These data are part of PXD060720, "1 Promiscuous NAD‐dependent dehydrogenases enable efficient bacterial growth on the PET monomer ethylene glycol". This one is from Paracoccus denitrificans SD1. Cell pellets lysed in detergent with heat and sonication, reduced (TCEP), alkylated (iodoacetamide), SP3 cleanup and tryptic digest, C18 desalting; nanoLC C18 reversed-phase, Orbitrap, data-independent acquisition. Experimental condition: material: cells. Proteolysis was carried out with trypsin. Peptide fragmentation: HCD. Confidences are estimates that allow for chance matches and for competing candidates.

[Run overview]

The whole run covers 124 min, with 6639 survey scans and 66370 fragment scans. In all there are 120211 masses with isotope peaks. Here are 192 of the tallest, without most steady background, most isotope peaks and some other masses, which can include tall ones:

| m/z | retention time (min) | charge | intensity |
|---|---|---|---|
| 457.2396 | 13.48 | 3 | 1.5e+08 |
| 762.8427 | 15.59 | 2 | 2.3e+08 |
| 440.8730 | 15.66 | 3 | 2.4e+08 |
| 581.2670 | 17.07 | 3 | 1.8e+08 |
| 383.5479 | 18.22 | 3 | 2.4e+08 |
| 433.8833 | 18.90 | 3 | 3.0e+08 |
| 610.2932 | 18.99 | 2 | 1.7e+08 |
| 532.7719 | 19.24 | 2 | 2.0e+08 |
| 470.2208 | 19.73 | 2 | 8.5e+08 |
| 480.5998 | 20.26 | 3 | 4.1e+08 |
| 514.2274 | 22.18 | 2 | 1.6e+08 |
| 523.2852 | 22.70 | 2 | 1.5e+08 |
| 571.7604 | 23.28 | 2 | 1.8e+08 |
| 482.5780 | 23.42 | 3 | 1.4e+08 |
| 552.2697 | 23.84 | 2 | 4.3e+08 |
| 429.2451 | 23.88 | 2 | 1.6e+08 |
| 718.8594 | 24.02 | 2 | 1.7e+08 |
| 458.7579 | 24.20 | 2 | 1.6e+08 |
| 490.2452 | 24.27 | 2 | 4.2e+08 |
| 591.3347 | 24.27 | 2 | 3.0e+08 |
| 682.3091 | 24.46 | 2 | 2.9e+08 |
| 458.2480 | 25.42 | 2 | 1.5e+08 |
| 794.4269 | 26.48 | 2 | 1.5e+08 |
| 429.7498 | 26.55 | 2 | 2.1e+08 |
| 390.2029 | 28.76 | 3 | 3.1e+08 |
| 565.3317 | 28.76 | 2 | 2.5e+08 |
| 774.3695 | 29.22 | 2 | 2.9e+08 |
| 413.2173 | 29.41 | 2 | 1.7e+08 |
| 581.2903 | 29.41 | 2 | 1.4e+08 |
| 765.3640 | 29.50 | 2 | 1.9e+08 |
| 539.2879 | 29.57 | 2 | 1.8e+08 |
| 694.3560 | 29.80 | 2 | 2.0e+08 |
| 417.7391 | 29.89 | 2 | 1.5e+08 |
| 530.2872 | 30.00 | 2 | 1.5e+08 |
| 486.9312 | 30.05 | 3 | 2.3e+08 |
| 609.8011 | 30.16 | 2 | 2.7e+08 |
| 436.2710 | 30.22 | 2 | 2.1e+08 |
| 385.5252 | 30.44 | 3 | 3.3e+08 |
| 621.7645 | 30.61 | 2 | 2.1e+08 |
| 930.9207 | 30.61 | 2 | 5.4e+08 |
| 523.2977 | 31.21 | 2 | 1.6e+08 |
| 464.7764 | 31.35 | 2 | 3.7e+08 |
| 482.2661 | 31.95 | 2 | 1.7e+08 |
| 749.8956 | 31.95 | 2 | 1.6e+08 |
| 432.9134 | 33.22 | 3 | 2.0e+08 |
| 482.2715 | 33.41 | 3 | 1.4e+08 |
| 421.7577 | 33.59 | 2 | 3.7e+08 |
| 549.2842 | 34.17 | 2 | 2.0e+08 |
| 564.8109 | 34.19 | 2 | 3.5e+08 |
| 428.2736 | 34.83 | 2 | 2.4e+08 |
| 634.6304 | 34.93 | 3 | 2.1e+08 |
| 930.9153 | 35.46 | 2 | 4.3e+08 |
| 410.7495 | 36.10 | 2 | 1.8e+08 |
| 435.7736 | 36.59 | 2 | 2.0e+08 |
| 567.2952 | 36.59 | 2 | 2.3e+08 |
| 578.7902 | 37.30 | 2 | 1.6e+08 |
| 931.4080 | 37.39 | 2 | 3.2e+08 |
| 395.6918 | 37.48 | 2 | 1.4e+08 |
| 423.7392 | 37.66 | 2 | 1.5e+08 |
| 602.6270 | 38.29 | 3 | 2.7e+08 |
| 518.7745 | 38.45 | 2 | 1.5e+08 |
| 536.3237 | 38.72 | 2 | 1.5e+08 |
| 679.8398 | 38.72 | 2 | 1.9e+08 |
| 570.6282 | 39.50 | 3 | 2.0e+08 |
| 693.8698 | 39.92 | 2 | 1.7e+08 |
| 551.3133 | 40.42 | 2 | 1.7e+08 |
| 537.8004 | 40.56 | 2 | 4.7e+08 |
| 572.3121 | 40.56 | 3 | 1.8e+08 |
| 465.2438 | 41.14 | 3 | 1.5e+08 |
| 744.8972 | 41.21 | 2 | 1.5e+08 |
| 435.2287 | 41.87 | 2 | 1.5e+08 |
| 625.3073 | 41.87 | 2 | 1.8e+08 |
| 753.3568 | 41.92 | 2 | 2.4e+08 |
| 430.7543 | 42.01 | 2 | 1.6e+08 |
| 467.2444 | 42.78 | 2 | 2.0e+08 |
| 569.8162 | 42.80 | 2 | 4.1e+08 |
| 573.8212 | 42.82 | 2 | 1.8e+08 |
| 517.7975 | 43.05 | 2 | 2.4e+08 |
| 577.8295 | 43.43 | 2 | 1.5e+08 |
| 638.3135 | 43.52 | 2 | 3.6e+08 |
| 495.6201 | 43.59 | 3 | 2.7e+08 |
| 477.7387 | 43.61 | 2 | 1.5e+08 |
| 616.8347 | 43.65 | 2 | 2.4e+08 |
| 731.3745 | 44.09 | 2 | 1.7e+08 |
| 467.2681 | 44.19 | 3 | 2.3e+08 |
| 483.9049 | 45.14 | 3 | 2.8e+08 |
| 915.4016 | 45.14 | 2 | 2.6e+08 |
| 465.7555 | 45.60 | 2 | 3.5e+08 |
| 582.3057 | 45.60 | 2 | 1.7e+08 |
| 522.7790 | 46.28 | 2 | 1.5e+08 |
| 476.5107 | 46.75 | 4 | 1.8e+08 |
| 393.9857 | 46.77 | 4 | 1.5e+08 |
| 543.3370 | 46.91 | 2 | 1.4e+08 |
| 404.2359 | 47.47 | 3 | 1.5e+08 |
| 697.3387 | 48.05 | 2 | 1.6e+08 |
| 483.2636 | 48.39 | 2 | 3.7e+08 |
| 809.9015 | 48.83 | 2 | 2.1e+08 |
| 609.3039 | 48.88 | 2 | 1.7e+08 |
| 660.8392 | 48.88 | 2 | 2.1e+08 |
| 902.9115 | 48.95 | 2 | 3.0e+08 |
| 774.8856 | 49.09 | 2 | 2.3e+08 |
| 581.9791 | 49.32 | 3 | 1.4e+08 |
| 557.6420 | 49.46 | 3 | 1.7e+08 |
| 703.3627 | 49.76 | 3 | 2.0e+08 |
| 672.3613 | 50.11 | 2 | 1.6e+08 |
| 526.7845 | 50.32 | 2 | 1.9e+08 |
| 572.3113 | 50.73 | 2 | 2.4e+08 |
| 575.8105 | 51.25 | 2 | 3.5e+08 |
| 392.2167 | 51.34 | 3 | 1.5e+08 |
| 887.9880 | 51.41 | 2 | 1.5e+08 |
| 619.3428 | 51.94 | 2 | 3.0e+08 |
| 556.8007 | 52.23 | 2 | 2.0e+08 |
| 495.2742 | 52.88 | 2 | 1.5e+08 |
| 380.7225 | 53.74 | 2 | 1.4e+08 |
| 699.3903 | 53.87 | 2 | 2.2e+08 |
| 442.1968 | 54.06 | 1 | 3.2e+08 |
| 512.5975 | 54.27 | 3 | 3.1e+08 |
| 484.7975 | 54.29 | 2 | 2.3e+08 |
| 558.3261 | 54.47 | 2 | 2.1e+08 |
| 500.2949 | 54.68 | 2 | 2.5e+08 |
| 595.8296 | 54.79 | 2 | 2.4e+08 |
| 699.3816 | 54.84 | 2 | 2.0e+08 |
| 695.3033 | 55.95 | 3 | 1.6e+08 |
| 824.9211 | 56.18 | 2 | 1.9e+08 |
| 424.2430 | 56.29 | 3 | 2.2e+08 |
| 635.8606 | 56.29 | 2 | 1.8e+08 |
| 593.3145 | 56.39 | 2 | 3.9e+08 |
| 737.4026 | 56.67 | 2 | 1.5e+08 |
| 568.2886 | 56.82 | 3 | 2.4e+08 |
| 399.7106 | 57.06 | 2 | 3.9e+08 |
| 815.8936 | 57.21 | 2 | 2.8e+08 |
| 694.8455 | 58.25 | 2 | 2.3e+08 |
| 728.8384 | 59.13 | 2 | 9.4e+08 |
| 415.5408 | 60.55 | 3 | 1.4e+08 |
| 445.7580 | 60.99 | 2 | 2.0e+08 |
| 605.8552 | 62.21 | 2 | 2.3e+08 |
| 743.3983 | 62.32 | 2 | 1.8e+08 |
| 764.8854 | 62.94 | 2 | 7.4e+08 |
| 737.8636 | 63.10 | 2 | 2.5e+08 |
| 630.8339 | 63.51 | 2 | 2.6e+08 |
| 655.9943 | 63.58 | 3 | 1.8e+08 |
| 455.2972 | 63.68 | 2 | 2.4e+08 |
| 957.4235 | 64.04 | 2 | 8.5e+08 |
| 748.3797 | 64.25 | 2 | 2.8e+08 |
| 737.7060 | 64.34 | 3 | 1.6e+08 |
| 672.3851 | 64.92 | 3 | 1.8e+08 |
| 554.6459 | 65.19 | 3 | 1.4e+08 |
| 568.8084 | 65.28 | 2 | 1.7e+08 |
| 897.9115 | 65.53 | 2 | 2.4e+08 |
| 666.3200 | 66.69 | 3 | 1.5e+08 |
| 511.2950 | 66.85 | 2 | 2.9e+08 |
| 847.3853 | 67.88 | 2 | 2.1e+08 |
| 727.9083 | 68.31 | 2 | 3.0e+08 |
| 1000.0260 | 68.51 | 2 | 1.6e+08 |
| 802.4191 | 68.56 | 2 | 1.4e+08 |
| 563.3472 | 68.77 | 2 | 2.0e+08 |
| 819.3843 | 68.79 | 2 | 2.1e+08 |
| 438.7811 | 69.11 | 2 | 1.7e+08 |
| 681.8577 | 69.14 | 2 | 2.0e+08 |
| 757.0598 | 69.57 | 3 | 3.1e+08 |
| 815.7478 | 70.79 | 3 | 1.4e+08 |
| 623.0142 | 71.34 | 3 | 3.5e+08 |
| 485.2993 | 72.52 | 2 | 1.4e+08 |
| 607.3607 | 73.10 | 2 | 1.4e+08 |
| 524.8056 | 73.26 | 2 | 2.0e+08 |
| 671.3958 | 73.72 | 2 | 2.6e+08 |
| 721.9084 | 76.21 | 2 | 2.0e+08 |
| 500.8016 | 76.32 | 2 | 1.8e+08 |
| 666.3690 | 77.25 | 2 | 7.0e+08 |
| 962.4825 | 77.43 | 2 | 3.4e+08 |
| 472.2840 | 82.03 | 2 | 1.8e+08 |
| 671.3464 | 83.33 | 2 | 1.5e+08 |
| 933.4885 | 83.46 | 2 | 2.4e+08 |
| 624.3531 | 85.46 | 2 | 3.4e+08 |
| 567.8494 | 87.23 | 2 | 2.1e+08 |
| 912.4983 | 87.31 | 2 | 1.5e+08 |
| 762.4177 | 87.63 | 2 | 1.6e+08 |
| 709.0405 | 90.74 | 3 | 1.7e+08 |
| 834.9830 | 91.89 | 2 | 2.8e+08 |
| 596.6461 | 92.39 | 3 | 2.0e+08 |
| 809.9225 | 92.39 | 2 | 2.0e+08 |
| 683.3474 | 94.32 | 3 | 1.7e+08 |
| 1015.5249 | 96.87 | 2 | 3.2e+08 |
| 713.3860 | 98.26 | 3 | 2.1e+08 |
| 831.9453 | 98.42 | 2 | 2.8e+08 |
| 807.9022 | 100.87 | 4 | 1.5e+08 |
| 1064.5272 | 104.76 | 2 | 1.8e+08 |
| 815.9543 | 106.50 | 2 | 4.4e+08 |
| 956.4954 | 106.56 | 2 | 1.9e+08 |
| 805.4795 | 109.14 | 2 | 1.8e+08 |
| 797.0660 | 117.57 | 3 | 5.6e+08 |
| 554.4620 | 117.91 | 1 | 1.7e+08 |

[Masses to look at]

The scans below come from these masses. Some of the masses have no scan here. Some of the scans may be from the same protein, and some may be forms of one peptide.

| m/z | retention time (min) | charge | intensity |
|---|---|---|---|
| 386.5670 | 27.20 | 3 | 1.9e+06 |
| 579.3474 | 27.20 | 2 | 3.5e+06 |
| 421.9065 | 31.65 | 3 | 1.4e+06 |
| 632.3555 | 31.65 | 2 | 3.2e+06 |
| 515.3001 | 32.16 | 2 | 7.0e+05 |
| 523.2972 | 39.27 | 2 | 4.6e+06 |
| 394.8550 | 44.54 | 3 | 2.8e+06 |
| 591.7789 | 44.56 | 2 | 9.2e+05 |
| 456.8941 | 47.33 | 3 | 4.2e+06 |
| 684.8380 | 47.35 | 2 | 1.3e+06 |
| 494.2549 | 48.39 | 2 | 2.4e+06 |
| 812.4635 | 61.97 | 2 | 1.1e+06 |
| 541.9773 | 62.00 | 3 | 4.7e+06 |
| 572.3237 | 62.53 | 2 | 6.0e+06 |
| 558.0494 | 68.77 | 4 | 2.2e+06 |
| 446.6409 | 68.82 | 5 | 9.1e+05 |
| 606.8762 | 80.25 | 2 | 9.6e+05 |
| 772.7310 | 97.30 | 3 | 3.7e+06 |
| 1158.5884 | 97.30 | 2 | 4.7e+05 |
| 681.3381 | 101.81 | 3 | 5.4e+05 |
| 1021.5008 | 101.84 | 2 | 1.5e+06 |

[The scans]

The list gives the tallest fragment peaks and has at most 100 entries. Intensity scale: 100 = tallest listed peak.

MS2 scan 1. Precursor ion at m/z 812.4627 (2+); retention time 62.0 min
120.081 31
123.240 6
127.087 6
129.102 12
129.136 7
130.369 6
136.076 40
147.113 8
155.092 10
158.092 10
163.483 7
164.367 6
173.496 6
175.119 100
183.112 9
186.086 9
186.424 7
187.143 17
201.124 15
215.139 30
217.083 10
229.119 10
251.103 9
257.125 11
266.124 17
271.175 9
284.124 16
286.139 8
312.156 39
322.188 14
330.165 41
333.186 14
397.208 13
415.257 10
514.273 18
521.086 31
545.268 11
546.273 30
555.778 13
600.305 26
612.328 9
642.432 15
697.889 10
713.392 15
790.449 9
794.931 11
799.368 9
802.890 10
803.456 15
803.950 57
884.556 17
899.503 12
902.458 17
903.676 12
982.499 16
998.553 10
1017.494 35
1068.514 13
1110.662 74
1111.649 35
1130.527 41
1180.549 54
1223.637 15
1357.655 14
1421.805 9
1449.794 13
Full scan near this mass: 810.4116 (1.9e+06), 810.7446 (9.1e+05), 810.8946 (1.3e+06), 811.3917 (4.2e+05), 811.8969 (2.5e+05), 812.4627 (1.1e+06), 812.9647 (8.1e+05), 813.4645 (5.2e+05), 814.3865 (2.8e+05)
Best candidate: ANATRPEIEQILIR (high)
Ion assignments: {"a2": 158.092, "y1": 175.119, "b2": 186.086, "b3": 257.125, "y2-NH3": 271.175, "b5": 514.273, "b10 2+": 555.778, "b11 2+": 612.328, "y5": 642.432, "p-H2O 2+": 803.456, "p-NH3 2+": 803.950, "y7": 884.556, "b9": 982.499, "y9": 1110.662, "b11": 1223.637, "y12-NH3": 1421.805, "b13": 1449.794}

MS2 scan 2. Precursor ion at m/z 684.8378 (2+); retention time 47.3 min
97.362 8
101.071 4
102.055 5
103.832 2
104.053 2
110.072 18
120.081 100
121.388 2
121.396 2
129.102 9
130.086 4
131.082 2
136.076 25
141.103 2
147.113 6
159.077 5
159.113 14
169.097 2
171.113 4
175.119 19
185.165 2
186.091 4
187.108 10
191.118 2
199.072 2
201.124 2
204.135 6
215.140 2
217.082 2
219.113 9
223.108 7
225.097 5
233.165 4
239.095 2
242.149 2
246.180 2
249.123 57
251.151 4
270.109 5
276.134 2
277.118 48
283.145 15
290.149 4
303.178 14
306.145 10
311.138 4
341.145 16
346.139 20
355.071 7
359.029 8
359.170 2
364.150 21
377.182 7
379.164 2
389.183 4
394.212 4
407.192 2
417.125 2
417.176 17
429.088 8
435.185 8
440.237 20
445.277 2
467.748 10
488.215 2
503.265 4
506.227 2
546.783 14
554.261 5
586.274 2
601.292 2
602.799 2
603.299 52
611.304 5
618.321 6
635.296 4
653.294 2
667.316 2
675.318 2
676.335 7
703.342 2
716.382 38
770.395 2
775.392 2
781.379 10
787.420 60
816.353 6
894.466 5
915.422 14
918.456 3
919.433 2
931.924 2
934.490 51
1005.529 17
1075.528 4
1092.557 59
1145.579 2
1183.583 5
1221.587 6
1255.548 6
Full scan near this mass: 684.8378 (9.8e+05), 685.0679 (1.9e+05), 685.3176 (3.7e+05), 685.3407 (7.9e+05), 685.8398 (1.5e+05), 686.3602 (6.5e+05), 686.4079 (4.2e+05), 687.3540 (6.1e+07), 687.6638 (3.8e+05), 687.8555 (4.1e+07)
Best candidate: FESAFAIYHQR (high)
Ion assignments: {"imm Q": 101.071, "imm E": 102.055, "imm H": 110.072, "imm F": 120.081, "int. SA-CO": 131.082, "imm Y": 136.076, "int. SA": 159.077, "y1": 175.119, "int. AF-CO": 191.118, "int. ES-H2O": 199.072, "int. ES": 217.082, "int. AF": 219.113, "a2": 249.123, "b2": 277.118, "int. AFA": 290.149, "y2": 303.178, "int. SAF": 306.145, "b3-H2O": 346.139, "b3": 364.150, "int. SAFA": 377.182, "y6 2+": 394.212, "a4": 407.192, "b4-H2O": 417.176, "b4": 435.185, "y3": 440.237, "y7 2+": 467.748, "y8 2+": 503.265, "y9 2+": 546.783, "y4-NH3": 586.274, "y4": 603.299, "y10 2+": 611.304, "b6": 653.294, "y5": 716.382, "y6-NH3": 770.395, "y6": 787.420, "y7": 934.490, "y8": 1005.529, "y9-NH3": 1075.528, "y9": 1092.557}

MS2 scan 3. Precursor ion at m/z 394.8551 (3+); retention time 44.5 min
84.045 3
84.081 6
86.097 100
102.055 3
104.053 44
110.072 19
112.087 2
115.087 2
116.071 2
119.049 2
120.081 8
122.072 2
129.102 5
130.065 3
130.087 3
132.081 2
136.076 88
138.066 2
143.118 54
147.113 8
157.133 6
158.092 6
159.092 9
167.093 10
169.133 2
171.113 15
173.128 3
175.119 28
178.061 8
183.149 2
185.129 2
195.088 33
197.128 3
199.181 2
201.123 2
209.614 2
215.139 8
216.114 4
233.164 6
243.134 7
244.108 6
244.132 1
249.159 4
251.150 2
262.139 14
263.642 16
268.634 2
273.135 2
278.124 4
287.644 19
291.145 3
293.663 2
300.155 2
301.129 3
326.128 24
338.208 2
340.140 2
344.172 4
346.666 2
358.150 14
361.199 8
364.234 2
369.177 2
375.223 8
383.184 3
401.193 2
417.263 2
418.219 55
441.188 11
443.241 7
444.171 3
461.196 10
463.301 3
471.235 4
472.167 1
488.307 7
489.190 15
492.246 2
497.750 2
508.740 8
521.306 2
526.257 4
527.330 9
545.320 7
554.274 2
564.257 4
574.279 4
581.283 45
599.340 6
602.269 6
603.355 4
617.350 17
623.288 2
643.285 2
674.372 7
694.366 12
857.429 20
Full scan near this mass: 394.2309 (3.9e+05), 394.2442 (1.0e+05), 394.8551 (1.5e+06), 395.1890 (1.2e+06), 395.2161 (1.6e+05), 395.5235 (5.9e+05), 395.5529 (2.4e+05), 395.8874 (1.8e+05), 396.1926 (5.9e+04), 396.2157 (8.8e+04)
Best candidate: MGHYIYGWR (high)
Ion assignments: {"imm L/I": 86.097, "imm M": 104.053, "imm H": 110.072, "imm R-NH3": 112.087, "imm Y": 136.076, "y1-NH3": 158.092, "imm W": 159.092, "int. GH-CO": 167.093, "y1": 175.119, "int. GH": 195.088, "y3 2+": 209.614, "int. GW-CO": 216.114, "int. GW": 244.108, "int. HY-CO": 273.135, "y4 2+": 291.145, "int. HY": 301.129, "b3": 326.128, "y2-NH3": 344.172, "int. GHY": 358.150, "y2": 361.199, "y3-NH3": 401.193, "y3": 418.219, "a4": 461.196, "int. GHYI": 471.235, "b4": 489.190, "y7 2+": 497.750, "y8 2+": 526.257, "y4-NH3": 564.257, "a5": 574.279, "y4": 581.283, "b5": 602.269, "y5": 694.366, "y6": 857.429}

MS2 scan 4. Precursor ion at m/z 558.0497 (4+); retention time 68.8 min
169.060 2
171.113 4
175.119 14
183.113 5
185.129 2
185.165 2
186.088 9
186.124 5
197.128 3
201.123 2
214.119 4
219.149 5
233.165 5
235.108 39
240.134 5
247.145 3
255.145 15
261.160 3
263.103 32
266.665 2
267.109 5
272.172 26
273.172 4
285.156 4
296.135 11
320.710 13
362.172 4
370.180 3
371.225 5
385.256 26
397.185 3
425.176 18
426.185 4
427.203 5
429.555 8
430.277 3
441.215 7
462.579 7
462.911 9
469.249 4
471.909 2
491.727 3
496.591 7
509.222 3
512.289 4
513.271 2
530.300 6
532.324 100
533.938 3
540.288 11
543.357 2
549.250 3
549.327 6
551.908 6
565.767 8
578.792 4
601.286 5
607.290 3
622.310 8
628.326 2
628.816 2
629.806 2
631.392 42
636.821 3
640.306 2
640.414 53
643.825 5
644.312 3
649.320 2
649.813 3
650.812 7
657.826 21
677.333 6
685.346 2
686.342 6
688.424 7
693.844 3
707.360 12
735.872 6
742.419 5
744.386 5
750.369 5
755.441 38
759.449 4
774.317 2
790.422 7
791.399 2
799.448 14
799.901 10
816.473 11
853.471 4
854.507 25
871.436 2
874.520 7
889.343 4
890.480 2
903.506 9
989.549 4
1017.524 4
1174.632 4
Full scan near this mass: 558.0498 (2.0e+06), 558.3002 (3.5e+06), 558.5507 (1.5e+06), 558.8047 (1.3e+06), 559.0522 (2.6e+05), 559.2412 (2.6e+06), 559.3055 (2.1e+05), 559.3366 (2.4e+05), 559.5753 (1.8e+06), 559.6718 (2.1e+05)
Best candidate: TGHEPDHDKLIAVGQVFLPR (high)
Ion assignments: {"int. AV": 171.113, "y1": 175.119, "int. IA": 185.129, "int. GQ": 186.088, "int. VF-CO": 219.149, "int. FL-CO": 233.165, "int. VF": 247.145, "y2-NH3": 255.145, "int. FL": 261.160, "y4 2+": 266.665, "int. HE": 267.109, "y2": 272.172, "int. VGQ": 285.156, "b3": 296.135, "y3": 385.256, "a4": 397.185, "b4": 425.176, "b13 3+": 471.909, "b9 2+": 509.222, "y4": 532.324, "b10 2+": 565.767, "b11 2+": 622.310, "y5": 631.392, "b12 2+": 657.826, "b13 2+": 707.360, "b14 2+": 735.872, "y6-NH3": 742.419, "y6": 759.449, "b7": 774.317, "y7-NH3": 799.448, "b15 2+": 799.901, "y7": 816.473, "b8": 889.343}
Apparently also in the isolation window: DFVDPILAAR (2+), giving b2 263.103, b3 362.172, y4 430.277, y6 640.414, y7 755.441, y8 854.507

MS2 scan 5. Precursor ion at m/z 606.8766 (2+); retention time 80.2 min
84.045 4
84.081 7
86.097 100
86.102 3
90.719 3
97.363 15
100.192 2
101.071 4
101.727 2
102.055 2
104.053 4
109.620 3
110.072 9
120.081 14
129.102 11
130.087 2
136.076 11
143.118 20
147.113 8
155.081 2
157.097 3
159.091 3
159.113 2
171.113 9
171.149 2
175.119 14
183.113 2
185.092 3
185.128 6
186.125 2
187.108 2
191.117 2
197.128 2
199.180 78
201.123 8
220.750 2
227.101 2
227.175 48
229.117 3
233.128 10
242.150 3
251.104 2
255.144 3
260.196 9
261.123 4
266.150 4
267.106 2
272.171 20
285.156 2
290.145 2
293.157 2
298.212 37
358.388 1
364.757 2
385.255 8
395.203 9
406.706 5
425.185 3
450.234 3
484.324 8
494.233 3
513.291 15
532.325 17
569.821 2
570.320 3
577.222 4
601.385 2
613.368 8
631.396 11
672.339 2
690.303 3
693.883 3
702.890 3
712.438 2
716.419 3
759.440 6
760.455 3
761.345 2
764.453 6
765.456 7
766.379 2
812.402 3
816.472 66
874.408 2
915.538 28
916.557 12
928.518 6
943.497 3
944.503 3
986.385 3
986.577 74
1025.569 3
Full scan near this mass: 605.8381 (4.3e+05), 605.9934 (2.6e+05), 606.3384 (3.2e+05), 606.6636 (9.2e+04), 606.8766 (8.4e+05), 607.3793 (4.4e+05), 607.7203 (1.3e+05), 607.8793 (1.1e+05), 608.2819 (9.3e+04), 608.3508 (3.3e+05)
Relative to scan 4, the neutral mass is about 1016.43 Da lighter. The peaks in common include that scan's y1, y2, y3, y4, y5 and y7.
Best candidate: LIAVGQVFLPR (high)
Ion assignments: {"imm Q-NH3": 84.045, "imm L/I": 86.097, "imm Q": 101.071, "imm F": 120.081, "int. VG-CO": 129.102, "int. AV-CO": 143.118, "int. VG": 157.097, "int. AV": 171.113, "y1": 175.119, "int. IA": 185.128, "a2": 199.180, "b2": 227.175, "y2-NH3": 255.144, "y2": 272.171, "int. VGQ": 285.156, "b3": 298.212, "y3": 385.255, "y4": 532.325, "y5": 631.396, "y7": 816.472, "y8": 915.538, "y9": 986.577}
Apparently also in the isolation window: RWSGEITLLALGDDDR (3+), giving y2 290.145, y5 577.222, y6 690.303, y7 761.345, b8 943.497

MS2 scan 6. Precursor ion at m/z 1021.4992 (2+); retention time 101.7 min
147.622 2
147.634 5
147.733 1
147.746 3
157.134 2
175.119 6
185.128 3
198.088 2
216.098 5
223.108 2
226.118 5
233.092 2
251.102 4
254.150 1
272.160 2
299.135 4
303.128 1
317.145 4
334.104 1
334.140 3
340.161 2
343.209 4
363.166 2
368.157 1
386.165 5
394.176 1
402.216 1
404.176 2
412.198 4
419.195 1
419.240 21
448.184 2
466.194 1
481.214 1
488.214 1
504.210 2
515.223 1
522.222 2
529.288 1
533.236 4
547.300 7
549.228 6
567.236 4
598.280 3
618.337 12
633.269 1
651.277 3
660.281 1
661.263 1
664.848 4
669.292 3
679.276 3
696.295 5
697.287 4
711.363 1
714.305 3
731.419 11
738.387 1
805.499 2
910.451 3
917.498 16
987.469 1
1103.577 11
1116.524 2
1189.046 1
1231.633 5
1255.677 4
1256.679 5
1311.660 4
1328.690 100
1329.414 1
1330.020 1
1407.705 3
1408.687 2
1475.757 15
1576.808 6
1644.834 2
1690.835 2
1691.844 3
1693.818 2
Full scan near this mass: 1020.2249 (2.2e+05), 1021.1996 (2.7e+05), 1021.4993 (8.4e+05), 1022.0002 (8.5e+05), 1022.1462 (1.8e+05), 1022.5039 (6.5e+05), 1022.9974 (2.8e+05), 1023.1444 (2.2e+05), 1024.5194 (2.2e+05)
Best candidate: YSTNTFPQWWLAQPFR (high)
Ion assignments: {"int. LA-CO": 157.134, "y1": 175.119, "int. LA": 185.128, "int. TN-H2O": 198.088, "int. TN": 216.098, "a2": 223.108, "int. PQ": 226.118, "b2-H2O": 233.092, "b2": 251.102, "int. TNT-H2O": 299.135, "int. STN": 303.128, "int. TNT": 317.145, "b3-H2O": 334.140, "int. NTF": 363.166, "y3-NH3": 402.216, "int. STNT": 404.176, "int. PQW": 412.198, "y3": 419.240, "b4-H2O": 448.184, "b4": 466.194, "y4-H2O": 529.288, "y4": 547.300, "b5-H2O": 549.228, "b5": 567.236, "int. PQWW": 598.280, "y5": 618.337, "y10 2+": 664.848, "b6-H2O": 696.295, "b6-NH3": 697.287, "int. PQWWL": 711.363, "b6": 714.305, "y6": 731.419, "y11 2+": 738.387, "y7": 917.498, "y8": 1103.577, "y9": 1231.633, "y10-NH3": 1311.660, "y10": 1328.690, "y11": 1475.757, "y12": 1576.808, "y13": 1690.835, "y13 13C": 1691.844}

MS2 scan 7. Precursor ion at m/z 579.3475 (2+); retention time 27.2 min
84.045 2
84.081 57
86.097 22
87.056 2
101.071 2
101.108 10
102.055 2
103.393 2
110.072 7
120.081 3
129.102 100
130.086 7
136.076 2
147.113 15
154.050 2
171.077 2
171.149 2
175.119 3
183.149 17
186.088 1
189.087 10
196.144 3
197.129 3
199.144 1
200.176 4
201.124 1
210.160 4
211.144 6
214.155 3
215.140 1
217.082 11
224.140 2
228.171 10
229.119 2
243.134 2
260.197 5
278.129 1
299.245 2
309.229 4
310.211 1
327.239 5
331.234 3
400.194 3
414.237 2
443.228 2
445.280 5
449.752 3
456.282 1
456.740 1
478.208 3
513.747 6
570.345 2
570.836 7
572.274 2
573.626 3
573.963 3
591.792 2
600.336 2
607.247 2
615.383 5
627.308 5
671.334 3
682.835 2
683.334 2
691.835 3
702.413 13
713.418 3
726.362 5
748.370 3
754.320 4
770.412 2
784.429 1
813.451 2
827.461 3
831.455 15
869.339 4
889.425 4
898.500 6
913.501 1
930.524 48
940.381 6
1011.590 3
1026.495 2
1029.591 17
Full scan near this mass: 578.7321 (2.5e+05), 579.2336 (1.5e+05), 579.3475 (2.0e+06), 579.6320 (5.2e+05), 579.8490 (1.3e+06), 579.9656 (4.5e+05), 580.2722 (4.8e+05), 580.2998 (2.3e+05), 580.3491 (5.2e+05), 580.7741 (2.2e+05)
Best candidate: KVVESGINALK (high)
Ion assignments: {"imm E-H2O": 84.045, "imm K-NH3": 84.081, "imm L/I": 86.097, "imm N": 87.056, "a1": 101.108, "imm E": 102.055, "y1-H2O": 129.102, "y1-NH3": 130.086, "y1": 147.113, "int. VV-CO": 171.149, "int. NA": 186.088, "int. ES-CO": 189.087, "int. VV": 199.144, "a2": 200.176, "int. VE-CO": 201.124, "b2-H2O": 210.160, "b2-NH3": 211.144, "int. ES": 217.082, "b2": 228.171, "int. VE": 229.119, "y2": 260.197, "a3": 299.245, "b3-H2O": 309.229, "b3-NH3": 310.211, "b3": 327.239, "y3": 331.234, "b8 2+": 414.237, "y4": 445.280, "b9 2+": 449.752, "b4": 456.282, "p-H2O 2+": 570.345, "p-NH3 2+": 570.836, "b6": 600.336, "y6": 615.383, "y7": 702.413, "b7": 713.418, "y8-H2O": 813.451, "b8": 827.461, "y8": 831.455, "b9": 898.500, "y9-NH3": 913.501, "y9": 930.524, "b10": 1011.590, "y10": 1029.591}

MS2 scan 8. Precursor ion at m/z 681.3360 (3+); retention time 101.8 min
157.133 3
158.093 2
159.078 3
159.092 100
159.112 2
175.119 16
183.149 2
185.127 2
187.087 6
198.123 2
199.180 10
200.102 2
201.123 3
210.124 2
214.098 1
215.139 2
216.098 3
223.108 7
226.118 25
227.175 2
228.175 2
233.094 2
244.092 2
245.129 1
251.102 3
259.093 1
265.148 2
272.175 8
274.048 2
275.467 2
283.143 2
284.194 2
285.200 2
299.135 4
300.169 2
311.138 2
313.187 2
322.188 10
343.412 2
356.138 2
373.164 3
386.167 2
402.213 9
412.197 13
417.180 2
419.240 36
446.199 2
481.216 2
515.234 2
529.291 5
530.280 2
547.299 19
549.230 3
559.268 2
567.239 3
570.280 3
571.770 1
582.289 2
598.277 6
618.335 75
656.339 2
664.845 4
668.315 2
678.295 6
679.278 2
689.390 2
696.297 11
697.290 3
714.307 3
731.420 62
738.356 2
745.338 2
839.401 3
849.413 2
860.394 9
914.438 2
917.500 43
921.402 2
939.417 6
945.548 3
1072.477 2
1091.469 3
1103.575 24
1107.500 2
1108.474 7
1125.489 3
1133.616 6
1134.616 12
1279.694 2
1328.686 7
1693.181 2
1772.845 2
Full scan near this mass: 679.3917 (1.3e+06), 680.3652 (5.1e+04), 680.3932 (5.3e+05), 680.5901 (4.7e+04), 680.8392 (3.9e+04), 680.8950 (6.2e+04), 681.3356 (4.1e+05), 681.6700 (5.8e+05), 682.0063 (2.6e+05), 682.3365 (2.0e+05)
Same neutral mass as scan 6, at another charge and at about the same time. Shared peaks include that scan's y3, y4, y5, y6, y7, y8, y10 and y10 2+.
Best candidate: YSTNTFPQWWLAQPFR (high)
Ion assignments: {"int. LA-CO": 157.133, "y1-NH3": 158.093, "imm W": 159.092, "y1": 175.119, "int. LA": 185.127, "int. PQ-CO": 198.123, "int. AQ": 200.102, "y3 2+": 210.124, "int. TN": 216.098, "a2": 223.108, "int. PQ": 226.118, "b2-H2O": 233.094, "int. FP": 245.129, "b2": 251.102, "int. WL-CO": 272.175, "int. WL": 300.169, "int. LAQ": 313.187, "y2": 322.188, "int. WW": 373.164, "y3-NH3": 402.213, "int. PQW": 412.197, "y3": 419.240, "y4": 547.299, "b5-H2O": 549.230, "int. FPQW": 559.268, "b5": 567.239, "int. PQWW": 598.277, "y5": 618.335, "y10-NH3 2+": 656.339, "y10 2+": 664.845, "b6-H2O": 696.297, "b6": 714.307, "y6": 731.420, "y7": 917.500, "b8-H2O": 921.402, "b8": 939.417, "y8": 1103.575, "b9-H2O": 1107.500, "b9-NH3": 1108.474, "b9": 1125.489, "y10": 1328.686}

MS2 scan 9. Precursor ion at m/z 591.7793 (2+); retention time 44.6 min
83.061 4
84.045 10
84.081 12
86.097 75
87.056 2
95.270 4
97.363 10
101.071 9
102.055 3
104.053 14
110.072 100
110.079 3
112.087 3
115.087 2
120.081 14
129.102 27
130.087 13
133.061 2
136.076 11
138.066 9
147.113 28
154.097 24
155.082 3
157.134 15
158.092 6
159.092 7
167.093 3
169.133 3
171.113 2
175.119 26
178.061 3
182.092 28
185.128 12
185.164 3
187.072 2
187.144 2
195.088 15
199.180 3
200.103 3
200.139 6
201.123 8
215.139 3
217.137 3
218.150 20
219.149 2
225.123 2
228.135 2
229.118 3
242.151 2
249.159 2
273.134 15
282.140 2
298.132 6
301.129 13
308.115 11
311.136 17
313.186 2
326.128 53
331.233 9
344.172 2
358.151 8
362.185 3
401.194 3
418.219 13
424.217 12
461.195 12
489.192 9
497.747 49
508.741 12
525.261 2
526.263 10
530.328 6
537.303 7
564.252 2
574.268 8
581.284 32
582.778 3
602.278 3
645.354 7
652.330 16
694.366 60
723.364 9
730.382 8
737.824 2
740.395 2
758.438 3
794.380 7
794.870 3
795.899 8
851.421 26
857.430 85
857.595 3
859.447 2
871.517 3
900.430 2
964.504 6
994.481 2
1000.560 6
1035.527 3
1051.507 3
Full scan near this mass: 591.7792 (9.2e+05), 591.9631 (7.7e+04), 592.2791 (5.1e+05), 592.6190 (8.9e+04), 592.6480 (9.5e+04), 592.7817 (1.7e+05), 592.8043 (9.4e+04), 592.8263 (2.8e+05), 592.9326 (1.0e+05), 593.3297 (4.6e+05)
Same neutral mass as scan 3, in a different charge state and at about the same time. Shared peaks include scan 3's b5, y1, y3, y4, y5, y6, y7 2+ and y8 2+.
Best candidate: MGHYIYGWR (high)
Ion assignments: {"imm L/I": 86.097, "imm M": 104.053, "imm H": 110.072, "imm R-NH3": 112.087, "imm Y": 136.076, "y1-NH3": 158.092, "imm W": 159.092, "int. GH-CO": 167.093, "y1": 175.119, "int. GH": 195.088, "int. HY-CO": 273.134, "a3": 298.132, "int. HY": 301.129, "b3-H2O": 308.115, "b3": 326.128, "y2-NH3": 344.172, "int. GHY": 358.151, "y3-NH3": 401.194, "y3": 418.219, "a4": 461.195, "b4": 489.192, "y7 2+": 497.747, "y8 2+": 526.263, "y4-NH3": 564.252, "y4": 581.284, "p-H2O 2+": 582.778, "b5": 602.278, "y5": 694.366, "y6": 857.430, "y7": 994.481, "y8": 1051.507}

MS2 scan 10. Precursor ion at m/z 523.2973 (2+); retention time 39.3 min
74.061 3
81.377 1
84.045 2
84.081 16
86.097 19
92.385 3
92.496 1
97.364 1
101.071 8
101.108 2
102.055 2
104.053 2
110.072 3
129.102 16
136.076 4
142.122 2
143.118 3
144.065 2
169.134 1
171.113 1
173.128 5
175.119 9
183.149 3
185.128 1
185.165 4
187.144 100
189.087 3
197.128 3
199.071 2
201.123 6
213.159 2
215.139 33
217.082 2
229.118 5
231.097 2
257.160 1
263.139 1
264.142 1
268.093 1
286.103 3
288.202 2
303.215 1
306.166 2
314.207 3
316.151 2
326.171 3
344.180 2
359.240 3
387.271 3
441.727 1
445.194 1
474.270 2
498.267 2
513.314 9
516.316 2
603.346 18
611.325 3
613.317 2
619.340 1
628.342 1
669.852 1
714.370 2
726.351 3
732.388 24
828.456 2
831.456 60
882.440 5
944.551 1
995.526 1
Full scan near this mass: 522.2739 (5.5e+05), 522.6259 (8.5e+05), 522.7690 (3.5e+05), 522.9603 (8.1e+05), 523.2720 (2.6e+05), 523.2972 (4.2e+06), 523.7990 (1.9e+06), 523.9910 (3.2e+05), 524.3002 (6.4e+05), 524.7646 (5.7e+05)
Best candidate: TIVESEVLR (low); alternatively TIVESEVIR (low)
The I/L forms fit the peaks equally well.
Ion assignments, assuming the first: {"a1": 74.061, "imm E-H2O": 84.045, "imm L/I": 86.097, "imm E": 102.055, "y1": 175.119, "int. IV-CO": 185.165, "a2": 187.144, "int. ES-CO": 189.087, "b2-H2O": 197.128, "int. ES-H2O": 199.071, "int. VE-CO": 201.123, "int. IV": 213.159, "b2": 215.139, "int. ES": 217.082, "int. VE": 229.118, "y2": 288.202, "b3": 314.207, "int. VES": 316.151, "y3": 387.271, "int. VESE": 445.194, "y4": 516.316, "y5": 603.346, "y6": 732.388, "y7": 831.456}

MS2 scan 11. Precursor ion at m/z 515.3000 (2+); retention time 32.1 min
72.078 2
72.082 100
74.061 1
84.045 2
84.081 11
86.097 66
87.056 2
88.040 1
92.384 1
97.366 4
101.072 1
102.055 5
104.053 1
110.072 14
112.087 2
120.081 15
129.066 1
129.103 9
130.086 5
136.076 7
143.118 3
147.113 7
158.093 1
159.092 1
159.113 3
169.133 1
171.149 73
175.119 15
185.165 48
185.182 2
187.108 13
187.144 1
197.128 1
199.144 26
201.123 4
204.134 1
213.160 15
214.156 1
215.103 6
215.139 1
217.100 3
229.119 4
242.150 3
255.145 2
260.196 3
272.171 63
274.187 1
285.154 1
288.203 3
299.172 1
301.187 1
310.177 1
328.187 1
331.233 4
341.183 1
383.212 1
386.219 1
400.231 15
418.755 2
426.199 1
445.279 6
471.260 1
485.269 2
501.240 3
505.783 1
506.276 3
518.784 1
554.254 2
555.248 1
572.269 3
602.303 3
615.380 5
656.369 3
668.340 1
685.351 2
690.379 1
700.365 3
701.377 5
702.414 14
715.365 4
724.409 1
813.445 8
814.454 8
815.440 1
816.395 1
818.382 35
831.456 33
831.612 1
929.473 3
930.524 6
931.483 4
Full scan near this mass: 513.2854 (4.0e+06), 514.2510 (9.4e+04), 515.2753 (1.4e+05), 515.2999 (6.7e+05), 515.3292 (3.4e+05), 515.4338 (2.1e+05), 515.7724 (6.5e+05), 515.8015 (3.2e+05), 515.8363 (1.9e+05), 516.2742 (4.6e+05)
Compared with scan 7, the neutral mass is about 128.10 Da lighter. Shared peaks include scan 7's y1, y2, y3, y4, y6, y7, y8 and y9. Shifted by that mass: scan 7's b3 to 199.144 (b2 here), b4 to 328.187 (b3 here).
Best candidate: VVESGINALK (high)
Ion assignments: {"imm V": 72.082, "imm E-H2O": 84.045, "imm K-NH3": 84.081, "imm L/I": 86.097, "imm N": 87.056, "imm E": 102.055, "y1-H2O": 129.103, "y1-NH3": 130.086, "y1": 147.113, "a2": 171.149, "b2": 199.144, "int. VE-CO": 201.123, "int. VE": 229.119, "y2": 260.196, "int. GIN": 285.154, "int. INA": 299.172, "b3-H2O": 310.177, "b3": 328.187, "y3": 331.233, "y4": 445.279, "y6": 615.380, "y7": 702.414, "y8-H2O": 813.445, "y8-H2O 13C": 814.454, "y8": 831.456, "y9": 930.524}

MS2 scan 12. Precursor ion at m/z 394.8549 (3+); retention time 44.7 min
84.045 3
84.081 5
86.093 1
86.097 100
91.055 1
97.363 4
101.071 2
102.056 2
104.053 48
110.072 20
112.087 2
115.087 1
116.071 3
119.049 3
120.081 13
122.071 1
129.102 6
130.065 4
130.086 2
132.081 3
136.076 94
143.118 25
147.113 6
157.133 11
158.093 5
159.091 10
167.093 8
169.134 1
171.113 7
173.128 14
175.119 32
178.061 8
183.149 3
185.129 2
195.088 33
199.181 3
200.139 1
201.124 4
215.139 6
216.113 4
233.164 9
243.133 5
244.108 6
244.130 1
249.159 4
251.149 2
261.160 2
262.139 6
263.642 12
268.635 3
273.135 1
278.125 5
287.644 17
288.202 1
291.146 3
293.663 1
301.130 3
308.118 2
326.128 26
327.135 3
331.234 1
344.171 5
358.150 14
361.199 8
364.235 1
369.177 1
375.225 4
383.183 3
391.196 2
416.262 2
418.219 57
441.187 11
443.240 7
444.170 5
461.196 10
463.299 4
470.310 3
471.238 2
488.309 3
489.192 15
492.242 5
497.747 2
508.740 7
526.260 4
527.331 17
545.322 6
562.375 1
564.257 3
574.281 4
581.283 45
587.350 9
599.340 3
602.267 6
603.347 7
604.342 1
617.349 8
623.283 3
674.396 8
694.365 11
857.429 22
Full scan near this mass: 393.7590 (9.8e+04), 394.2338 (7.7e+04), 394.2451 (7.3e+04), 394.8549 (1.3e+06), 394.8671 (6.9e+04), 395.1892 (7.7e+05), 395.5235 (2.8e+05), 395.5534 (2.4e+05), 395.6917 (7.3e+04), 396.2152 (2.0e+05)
The same precursor as scan 3 and at about the same time. Recurring here: scan 3's y2, y3, y4, y4 2+, y5, y6, y7 2+ and y8 2+.
Best candidate: MGHYIYGWR (high)
Ion assignments: {"imm L/I": 86.097, "imm M": 104.053, "imm H": 110.072, "imm R-NH3": 112.087, "imm Y": 136.076, "y1-NH3": 158.093, "imm W": 159.091, "int. GH-CO": 167.093, "y1": 175.119, "int. GH": 195.088, "int. GW-CO": 216.113, "int. GW": 244.108, "int. HY-CO": 273.135, "y4 2+": 291.146, "int. HY": 301.130, "b3-H2O": 308.118, "b3": 326.128, "y2-NH3": 344.171, "int. GHY": 358.150, "y2": 361.199, "y3": 418.219, "a4": 461.196, "int. GHYI": 471.238, "b4": 489.192, "y7 2+": 497.747, "y8 2+": 526.260, "y4-NH3": 564.257, "y4": 581.283, "y5": 694.365, "y6": 857.429}

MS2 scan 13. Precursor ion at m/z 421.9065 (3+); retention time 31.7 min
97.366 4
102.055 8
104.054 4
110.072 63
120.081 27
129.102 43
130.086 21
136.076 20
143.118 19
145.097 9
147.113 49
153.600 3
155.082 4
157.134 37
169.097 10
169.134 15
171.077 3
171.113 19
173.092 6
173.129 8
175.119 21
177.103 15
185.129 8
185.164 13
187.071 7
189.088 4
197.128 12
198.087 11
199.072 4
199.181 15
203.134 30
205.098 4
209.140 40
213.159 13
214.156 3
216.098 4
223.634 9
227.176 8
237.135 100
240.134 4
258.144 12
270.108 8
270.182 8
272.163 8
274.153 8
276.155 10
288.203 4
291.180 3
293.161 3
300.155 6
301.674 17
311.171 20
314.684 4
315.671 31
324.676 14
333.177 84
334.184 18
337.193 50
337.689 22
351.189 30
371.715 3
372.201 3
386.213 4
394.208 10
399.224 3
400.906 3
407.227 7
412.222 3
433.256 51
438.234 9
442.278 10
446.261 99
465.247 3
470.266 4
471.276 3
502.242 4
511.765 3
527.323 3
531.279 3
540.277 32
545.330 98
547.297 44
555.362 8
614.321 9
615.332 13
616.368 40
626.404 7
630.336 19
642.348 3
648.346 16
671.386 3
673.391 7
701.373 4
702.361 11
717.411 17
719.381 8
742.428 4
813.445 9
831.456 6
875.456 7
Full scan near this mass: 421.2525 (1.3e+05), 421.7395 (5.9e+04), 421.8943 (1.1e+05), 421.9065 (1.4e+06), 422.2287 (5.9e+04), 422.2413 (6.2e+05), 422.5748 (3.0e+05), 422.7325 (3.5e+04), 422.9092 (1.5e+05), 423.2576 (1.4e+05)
Best candidate: HVPVNTAVLGEK (high)
Ion assignments: {"imm E": 102.055, "imm H": 110.072, "y1-H2O": 129.102, "y1-NH3": 130.086, "int. AV-CO": 143.118, "int. TA-CO": 145.097, "y1": 147.113, "int. TA-H2O": 155.082, "int. VP-CO": 169.134, "int. AV": 171.113, "int. TA": 173.092, "int. VL-CO": 185.164, "int. GE": 187.071, "int. VP": 197.128, "int. NT-H2O": 198.087, "a2": 209.140, "int. VL": 213.159, "int. NT": 216.098, "y4 2+": 223.634, "b2": 237.135, "y2-H2O": 258.144, "int. VLG": 270.182, "int. TAV": 272.163, "b5 2+": 274.153, "y2": 276.155, "int. LGE": 300.155, "int. PVN": 311.171, "b6-H2O 2+": 315.671, "b6 2+": 324.676, "y3": 333.177, "b3": 334.184, "b7-H2O 2+": 351.189, "int. VLGE": 399.224, "y8-H2O 2+": 407.227, "int. PVNT": 412.222, "b4": 433.256, "y4": 446.261, "y5-H2O": 527.323, "y5": 545.330, "b5": 547.297, "y6": 616.368, "b6-H2O": 630.336, "b6": 648.346, "b7-H2O": 701.373, "b7-NH3": 702.361, "y7": 717.411, "b7": 719.381, "y8-H2O": 813.445, "y8": 831.456}

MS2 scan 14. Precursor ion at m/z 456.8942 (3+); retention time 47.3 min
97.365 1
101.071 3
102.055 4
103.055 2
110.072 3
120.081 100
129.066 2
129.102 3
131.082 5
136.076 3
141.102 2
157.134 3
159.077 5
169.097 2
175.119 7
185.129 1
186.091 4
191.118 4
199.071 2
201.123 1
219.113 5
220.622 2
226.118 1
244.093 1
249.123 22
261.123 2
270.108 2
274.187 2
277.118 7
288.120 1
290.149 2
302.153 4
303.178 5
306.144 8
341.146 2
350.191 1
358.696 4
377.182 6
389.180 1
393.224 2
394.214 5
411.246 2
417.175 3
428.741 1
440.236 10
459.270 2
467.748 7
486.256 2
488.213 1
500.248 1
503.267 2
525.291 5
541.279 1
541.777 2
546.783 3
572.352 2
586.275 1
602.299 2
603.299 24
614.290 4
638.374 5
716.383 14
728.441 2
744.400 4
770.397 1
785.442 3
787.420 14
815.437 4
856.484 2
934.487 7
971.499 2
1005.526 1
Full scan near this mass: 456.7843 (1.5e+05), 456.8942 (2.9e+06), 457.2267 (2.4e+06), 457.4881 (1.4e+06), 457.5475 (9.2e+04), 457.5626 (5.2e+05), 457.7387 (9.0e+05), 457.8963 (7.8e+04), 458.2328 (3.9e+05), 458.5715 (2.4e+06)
Same neutral mass as scan 2, at another charge and at about the same time. Recurring here: scan 2's y5, y6, y6 2+, y7, y7 2+, y8, y8 2+ and y9 2+.
Best candidate: FESAFAIYHQR (high)
Ion assignments: {"imm Q": 101.071, "imm E": 102.055, "imm H": 110.072, "imm F": 120.081, "int. SA-CO": 131.082, "imm Y": 136.076, "int. AI-CO": 157.134, "int. SA": 159.077, "y1": 175.119, "int. AI": 185.129, "int. AF-CO": 191.118, "int. AF": 219.113, "y3 2+": 220.622, "a2": 249.123, "int. ESA-H2O": 270.108, "b2": 277.118, "int. ESA": 288.120, "int. AFA": 290.149, "y4 2+": 302.153, "y2": 303.178, "int. SAF": 306.144, "y5 2+": 358.696, "int. SAFA": 377.182, "y6 2+": 394.214, "b4-H2O": 417.175, "y3": 440.236, "y7 2+": 467.748, "y8 2+": 503.267, "y9 2+": 546.783, "y4-NH3": 586.275, "y10-H2O 2+": 602.299, "y4": 603.299, "y5": 716.383, "y6-NH3": 770.397, "y6": 787.420, "y7": 934.487, "y8": 1005.526}

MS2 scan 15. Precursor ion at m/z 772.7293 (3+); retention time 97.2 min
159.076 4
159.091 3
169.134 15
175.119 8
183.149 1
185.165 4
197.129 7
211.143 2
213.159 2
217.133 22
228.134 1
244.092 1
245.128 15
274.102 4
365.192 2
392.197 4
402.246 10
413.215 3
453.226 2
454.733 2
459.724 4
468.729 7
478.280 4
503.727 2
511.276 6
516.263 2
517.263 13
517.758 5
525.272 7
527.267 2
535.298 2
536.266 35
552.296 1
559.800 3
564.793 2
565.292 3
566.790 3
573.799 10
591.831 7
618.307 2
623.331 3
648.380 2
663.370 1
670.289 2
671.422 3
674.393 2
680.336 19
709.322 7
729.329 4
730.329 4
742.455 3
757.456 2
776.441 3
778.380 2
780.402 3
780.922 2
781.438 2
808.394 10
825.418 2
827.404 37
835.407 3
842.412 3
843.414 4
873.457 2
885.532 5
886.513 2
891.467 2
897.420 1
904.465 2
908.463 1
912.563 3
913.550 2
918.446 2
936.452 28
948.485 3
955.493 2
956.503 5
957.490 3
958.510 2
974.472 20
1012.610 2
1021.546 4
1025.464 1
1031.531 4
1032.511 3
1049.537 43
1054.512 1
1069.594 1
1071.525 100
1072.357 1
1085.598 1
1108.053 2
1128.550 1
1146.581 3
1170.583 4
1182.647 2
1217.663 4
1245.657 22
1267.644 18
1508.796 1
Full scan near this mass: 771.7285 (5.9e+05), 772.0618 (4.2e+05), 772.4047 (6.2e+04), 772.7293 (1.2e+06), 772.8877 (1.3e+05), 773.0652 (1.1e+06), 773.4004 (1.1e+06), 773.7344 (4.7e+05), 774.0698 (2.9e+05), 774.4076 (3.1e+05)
Best candidate: TGDGAGIHVQIPVPFFYDQVR (high)
Ion assignments: {"b2": 159.076, "int. PV-CO": 169.134, "y1": 175.119, "int. IP-CO": 183.149, "int. PV": 197.129, "int. IP": 211.143, "int. PF-CO": 217.133, "int. VQ": 228.134, "int. DQ": 244.092, "int. PF": 245.128, "b3": 274.102, "int. HVQ": 365.192, "int. PFF": 392.197, "y3": 402.246, "b10-H2O 2+": 459.724, "b10 2+": 468.729, "int. IHVQ": 478.280, "b11-H2O 2+": 516.263, "b11 2+": 525.272, "y8 2+": 536.266, "b12-H2O 2+": 564.793, "b12-H2O 2+ 13C": 565.292, "b12 2+": 573.799, "b13 2+": 623.331, "int. PFFYD": 670.289, "y5": 680.336, "b8": 709.322, "a9": 780.402, "b9": 808.394, "y6": 827.404, "a10": 908.463, "b10-H2O": 918.446, "b10": 936.452, "y7": 974.472, "a11": 1021.546, "b11-H2O": 1031.531, "b11-NH3": 1032.511, "b11": 1049.537, "y8": 1071.525, "b12": 1146.581, "y9": 1170.583, "a13": 1217.663, "b13": 1245.657, "y10": 1267.644, "y12": 1508.796}

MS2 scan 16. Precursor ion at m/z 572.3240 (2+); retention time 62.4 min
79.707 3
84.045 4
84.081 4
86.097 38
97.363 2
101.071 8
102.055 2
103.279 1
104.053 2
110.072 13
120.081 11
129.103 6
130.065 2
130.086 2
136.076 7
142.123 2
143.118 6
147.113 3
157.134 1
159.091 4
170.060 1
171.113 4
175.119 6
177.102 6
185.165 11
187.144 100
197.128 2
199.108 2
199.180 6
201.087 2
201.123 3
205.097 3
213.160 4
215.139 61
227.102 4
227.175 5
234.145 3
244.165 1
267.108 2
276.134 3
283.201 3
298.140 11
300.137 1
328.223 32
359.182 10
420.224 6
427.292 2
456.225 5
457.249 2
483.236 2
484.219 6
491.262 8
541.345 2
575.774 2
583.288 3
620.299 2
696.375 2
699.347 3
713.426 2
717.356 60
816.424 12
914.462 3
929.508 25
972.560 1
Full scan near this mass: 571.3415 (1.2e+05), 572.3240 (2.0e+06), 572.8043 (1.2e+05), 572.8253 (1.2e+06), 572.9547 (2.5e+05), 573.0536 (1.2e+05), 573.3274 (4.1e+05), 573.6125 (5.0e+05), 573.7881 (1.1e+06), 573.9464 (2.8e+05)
Best candidate: TILVPEAWSK (high)
Ion assignments: {"imm E-H2O": 84.045, "imm K-NH3": 84.081, "imm L/I": 86.097, "imm E": 102.055, "y1-H2O": 129.103, "y1-NH3": 130.086, "y1": 147.113, "imm W": 159.091, "int. LV-CO": 185.165, "a2": 187.144, "b2-H2O": 197.128, "int. PE-CO": 199.108, "int. IL-CO": 199.180, "int. EA": 201.087, "int. LV": 213.160, "b2": 215.139, "int. PE": 227.102, "int. IL": 227.175, "y2": 234.145, "int. PEA": 298.140, "b3": 328.223, "y6 2+": 359.182, "y3": 420.224, "b4": 427.292, "int. PEAW": 484.219, "y4": 491.262, "y5": 620.299, "y6-H2O": 699.347, "y6": 717.356, "y7": 816.424, "y8": 929.508}

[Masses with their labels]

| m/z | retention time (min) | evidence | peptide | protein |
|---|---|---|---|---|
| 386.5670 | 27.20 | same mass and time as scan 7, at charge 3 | KVVESGINALK | Glutamate synthase [NADPH] large chain (A1AZA6) |
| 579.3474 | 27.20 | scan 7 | KVVESGINALK | Glutamate synthase [NADPH] large chain (A1AZA6) |
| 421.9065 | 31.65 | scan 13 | HVPVNTAVLGEK | Glutamate synthase [NADPH] large chain (A1AZA6) |
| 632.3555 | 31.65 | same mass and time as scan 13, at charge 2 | HVPVNTAVLGEK | Glutamate synthase [NADPH] large chain (A1AZA6) |
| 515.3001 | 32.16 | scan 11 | VVESGINALK | Glutamate synthase [NADPH] large chain (A1AZA6) |
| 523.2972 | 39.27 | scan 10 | TIVESEVLR (I or L uncertain) | Glutamate synthase [NADPH] large chain (A1AZA6) |
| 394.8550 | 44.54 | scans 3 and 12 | MGHYIYGWR | Glutamate synthase [NADPH] large chain (A1AZA6) |
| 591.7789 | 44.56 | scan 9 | MGHYIYGWR | Glutamate synthase [NADPH] large chain (A1AZA6) |
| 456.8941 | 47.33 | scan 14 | FESAFAIYHQR | Glutamate synthase [NADPH] large chain (A1AZA6) |
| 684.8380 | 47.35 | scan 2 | FESAFAIYHQR | Glutamate synthase [NADPH] large chain (A1AZA6) |
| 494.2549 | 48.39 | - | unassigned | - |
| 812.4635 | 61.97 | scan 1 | ANATRPEIEQILIR | Glutamate synthase [NADPH] large chain (A1AZA6) |
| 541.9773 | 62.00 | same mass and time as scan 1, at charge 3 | ANATRPEIEQILIR | Glutamate synthase [NADPH] large chain (A1AZA6) |
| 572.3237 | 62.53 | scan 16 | TILVPEAWSK | Glutamate synthase [NADPH] large chain (A1AZA6) |
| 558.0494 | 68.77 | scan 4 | TGHEPDHDKLIAVGQVFLPR | Glutamate synthase [NADPH] large chain (A1AZA6) |
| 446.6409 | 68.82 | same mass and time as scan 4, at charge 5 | TGHEPDHDKLIAVGQVFLPR | Glutamate synthase [NADPH] large chain (A1AZA6) |
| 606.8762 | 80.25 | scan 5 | LIAVGQVFLPR | Glutamate synthase [NADPH] large chain (A1AZA6) |
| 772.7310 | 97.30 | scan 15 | TGDGAGIHVQIPVPFFYDQVR | Glutamate synthase [NADPH] large chain (A1AZA6) |
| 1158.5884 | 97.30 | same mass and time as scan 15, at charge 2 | TGDGAGIHVQIPVPFFYDQVR | Glutamate synthase [NADPH] large chain (A1AZA6) |
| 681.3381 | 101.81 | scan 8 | YSTNTFPQWWLAQPFR | Glutamate synthase [NADPH] large chain (A1AZA6) |
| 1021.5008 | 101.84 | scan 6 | YSTNTFPQWWLAQPFR | Glutamate synthase [NADPH] large chain (A1AZA6) |

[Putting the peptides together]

- Scans 1, 2, 3, 4, 5, 6, 7, 8, 9, 10, 11, 12, 13, 14, 15 and 16: 12 peptides of Glutamate synthase [NADPH] large chain (Pden_0488, A1AZA6). These scans cover residues 50-60, 74-94, 96-115, 126-169, 235-261 and 331-340 of its 1516 residues.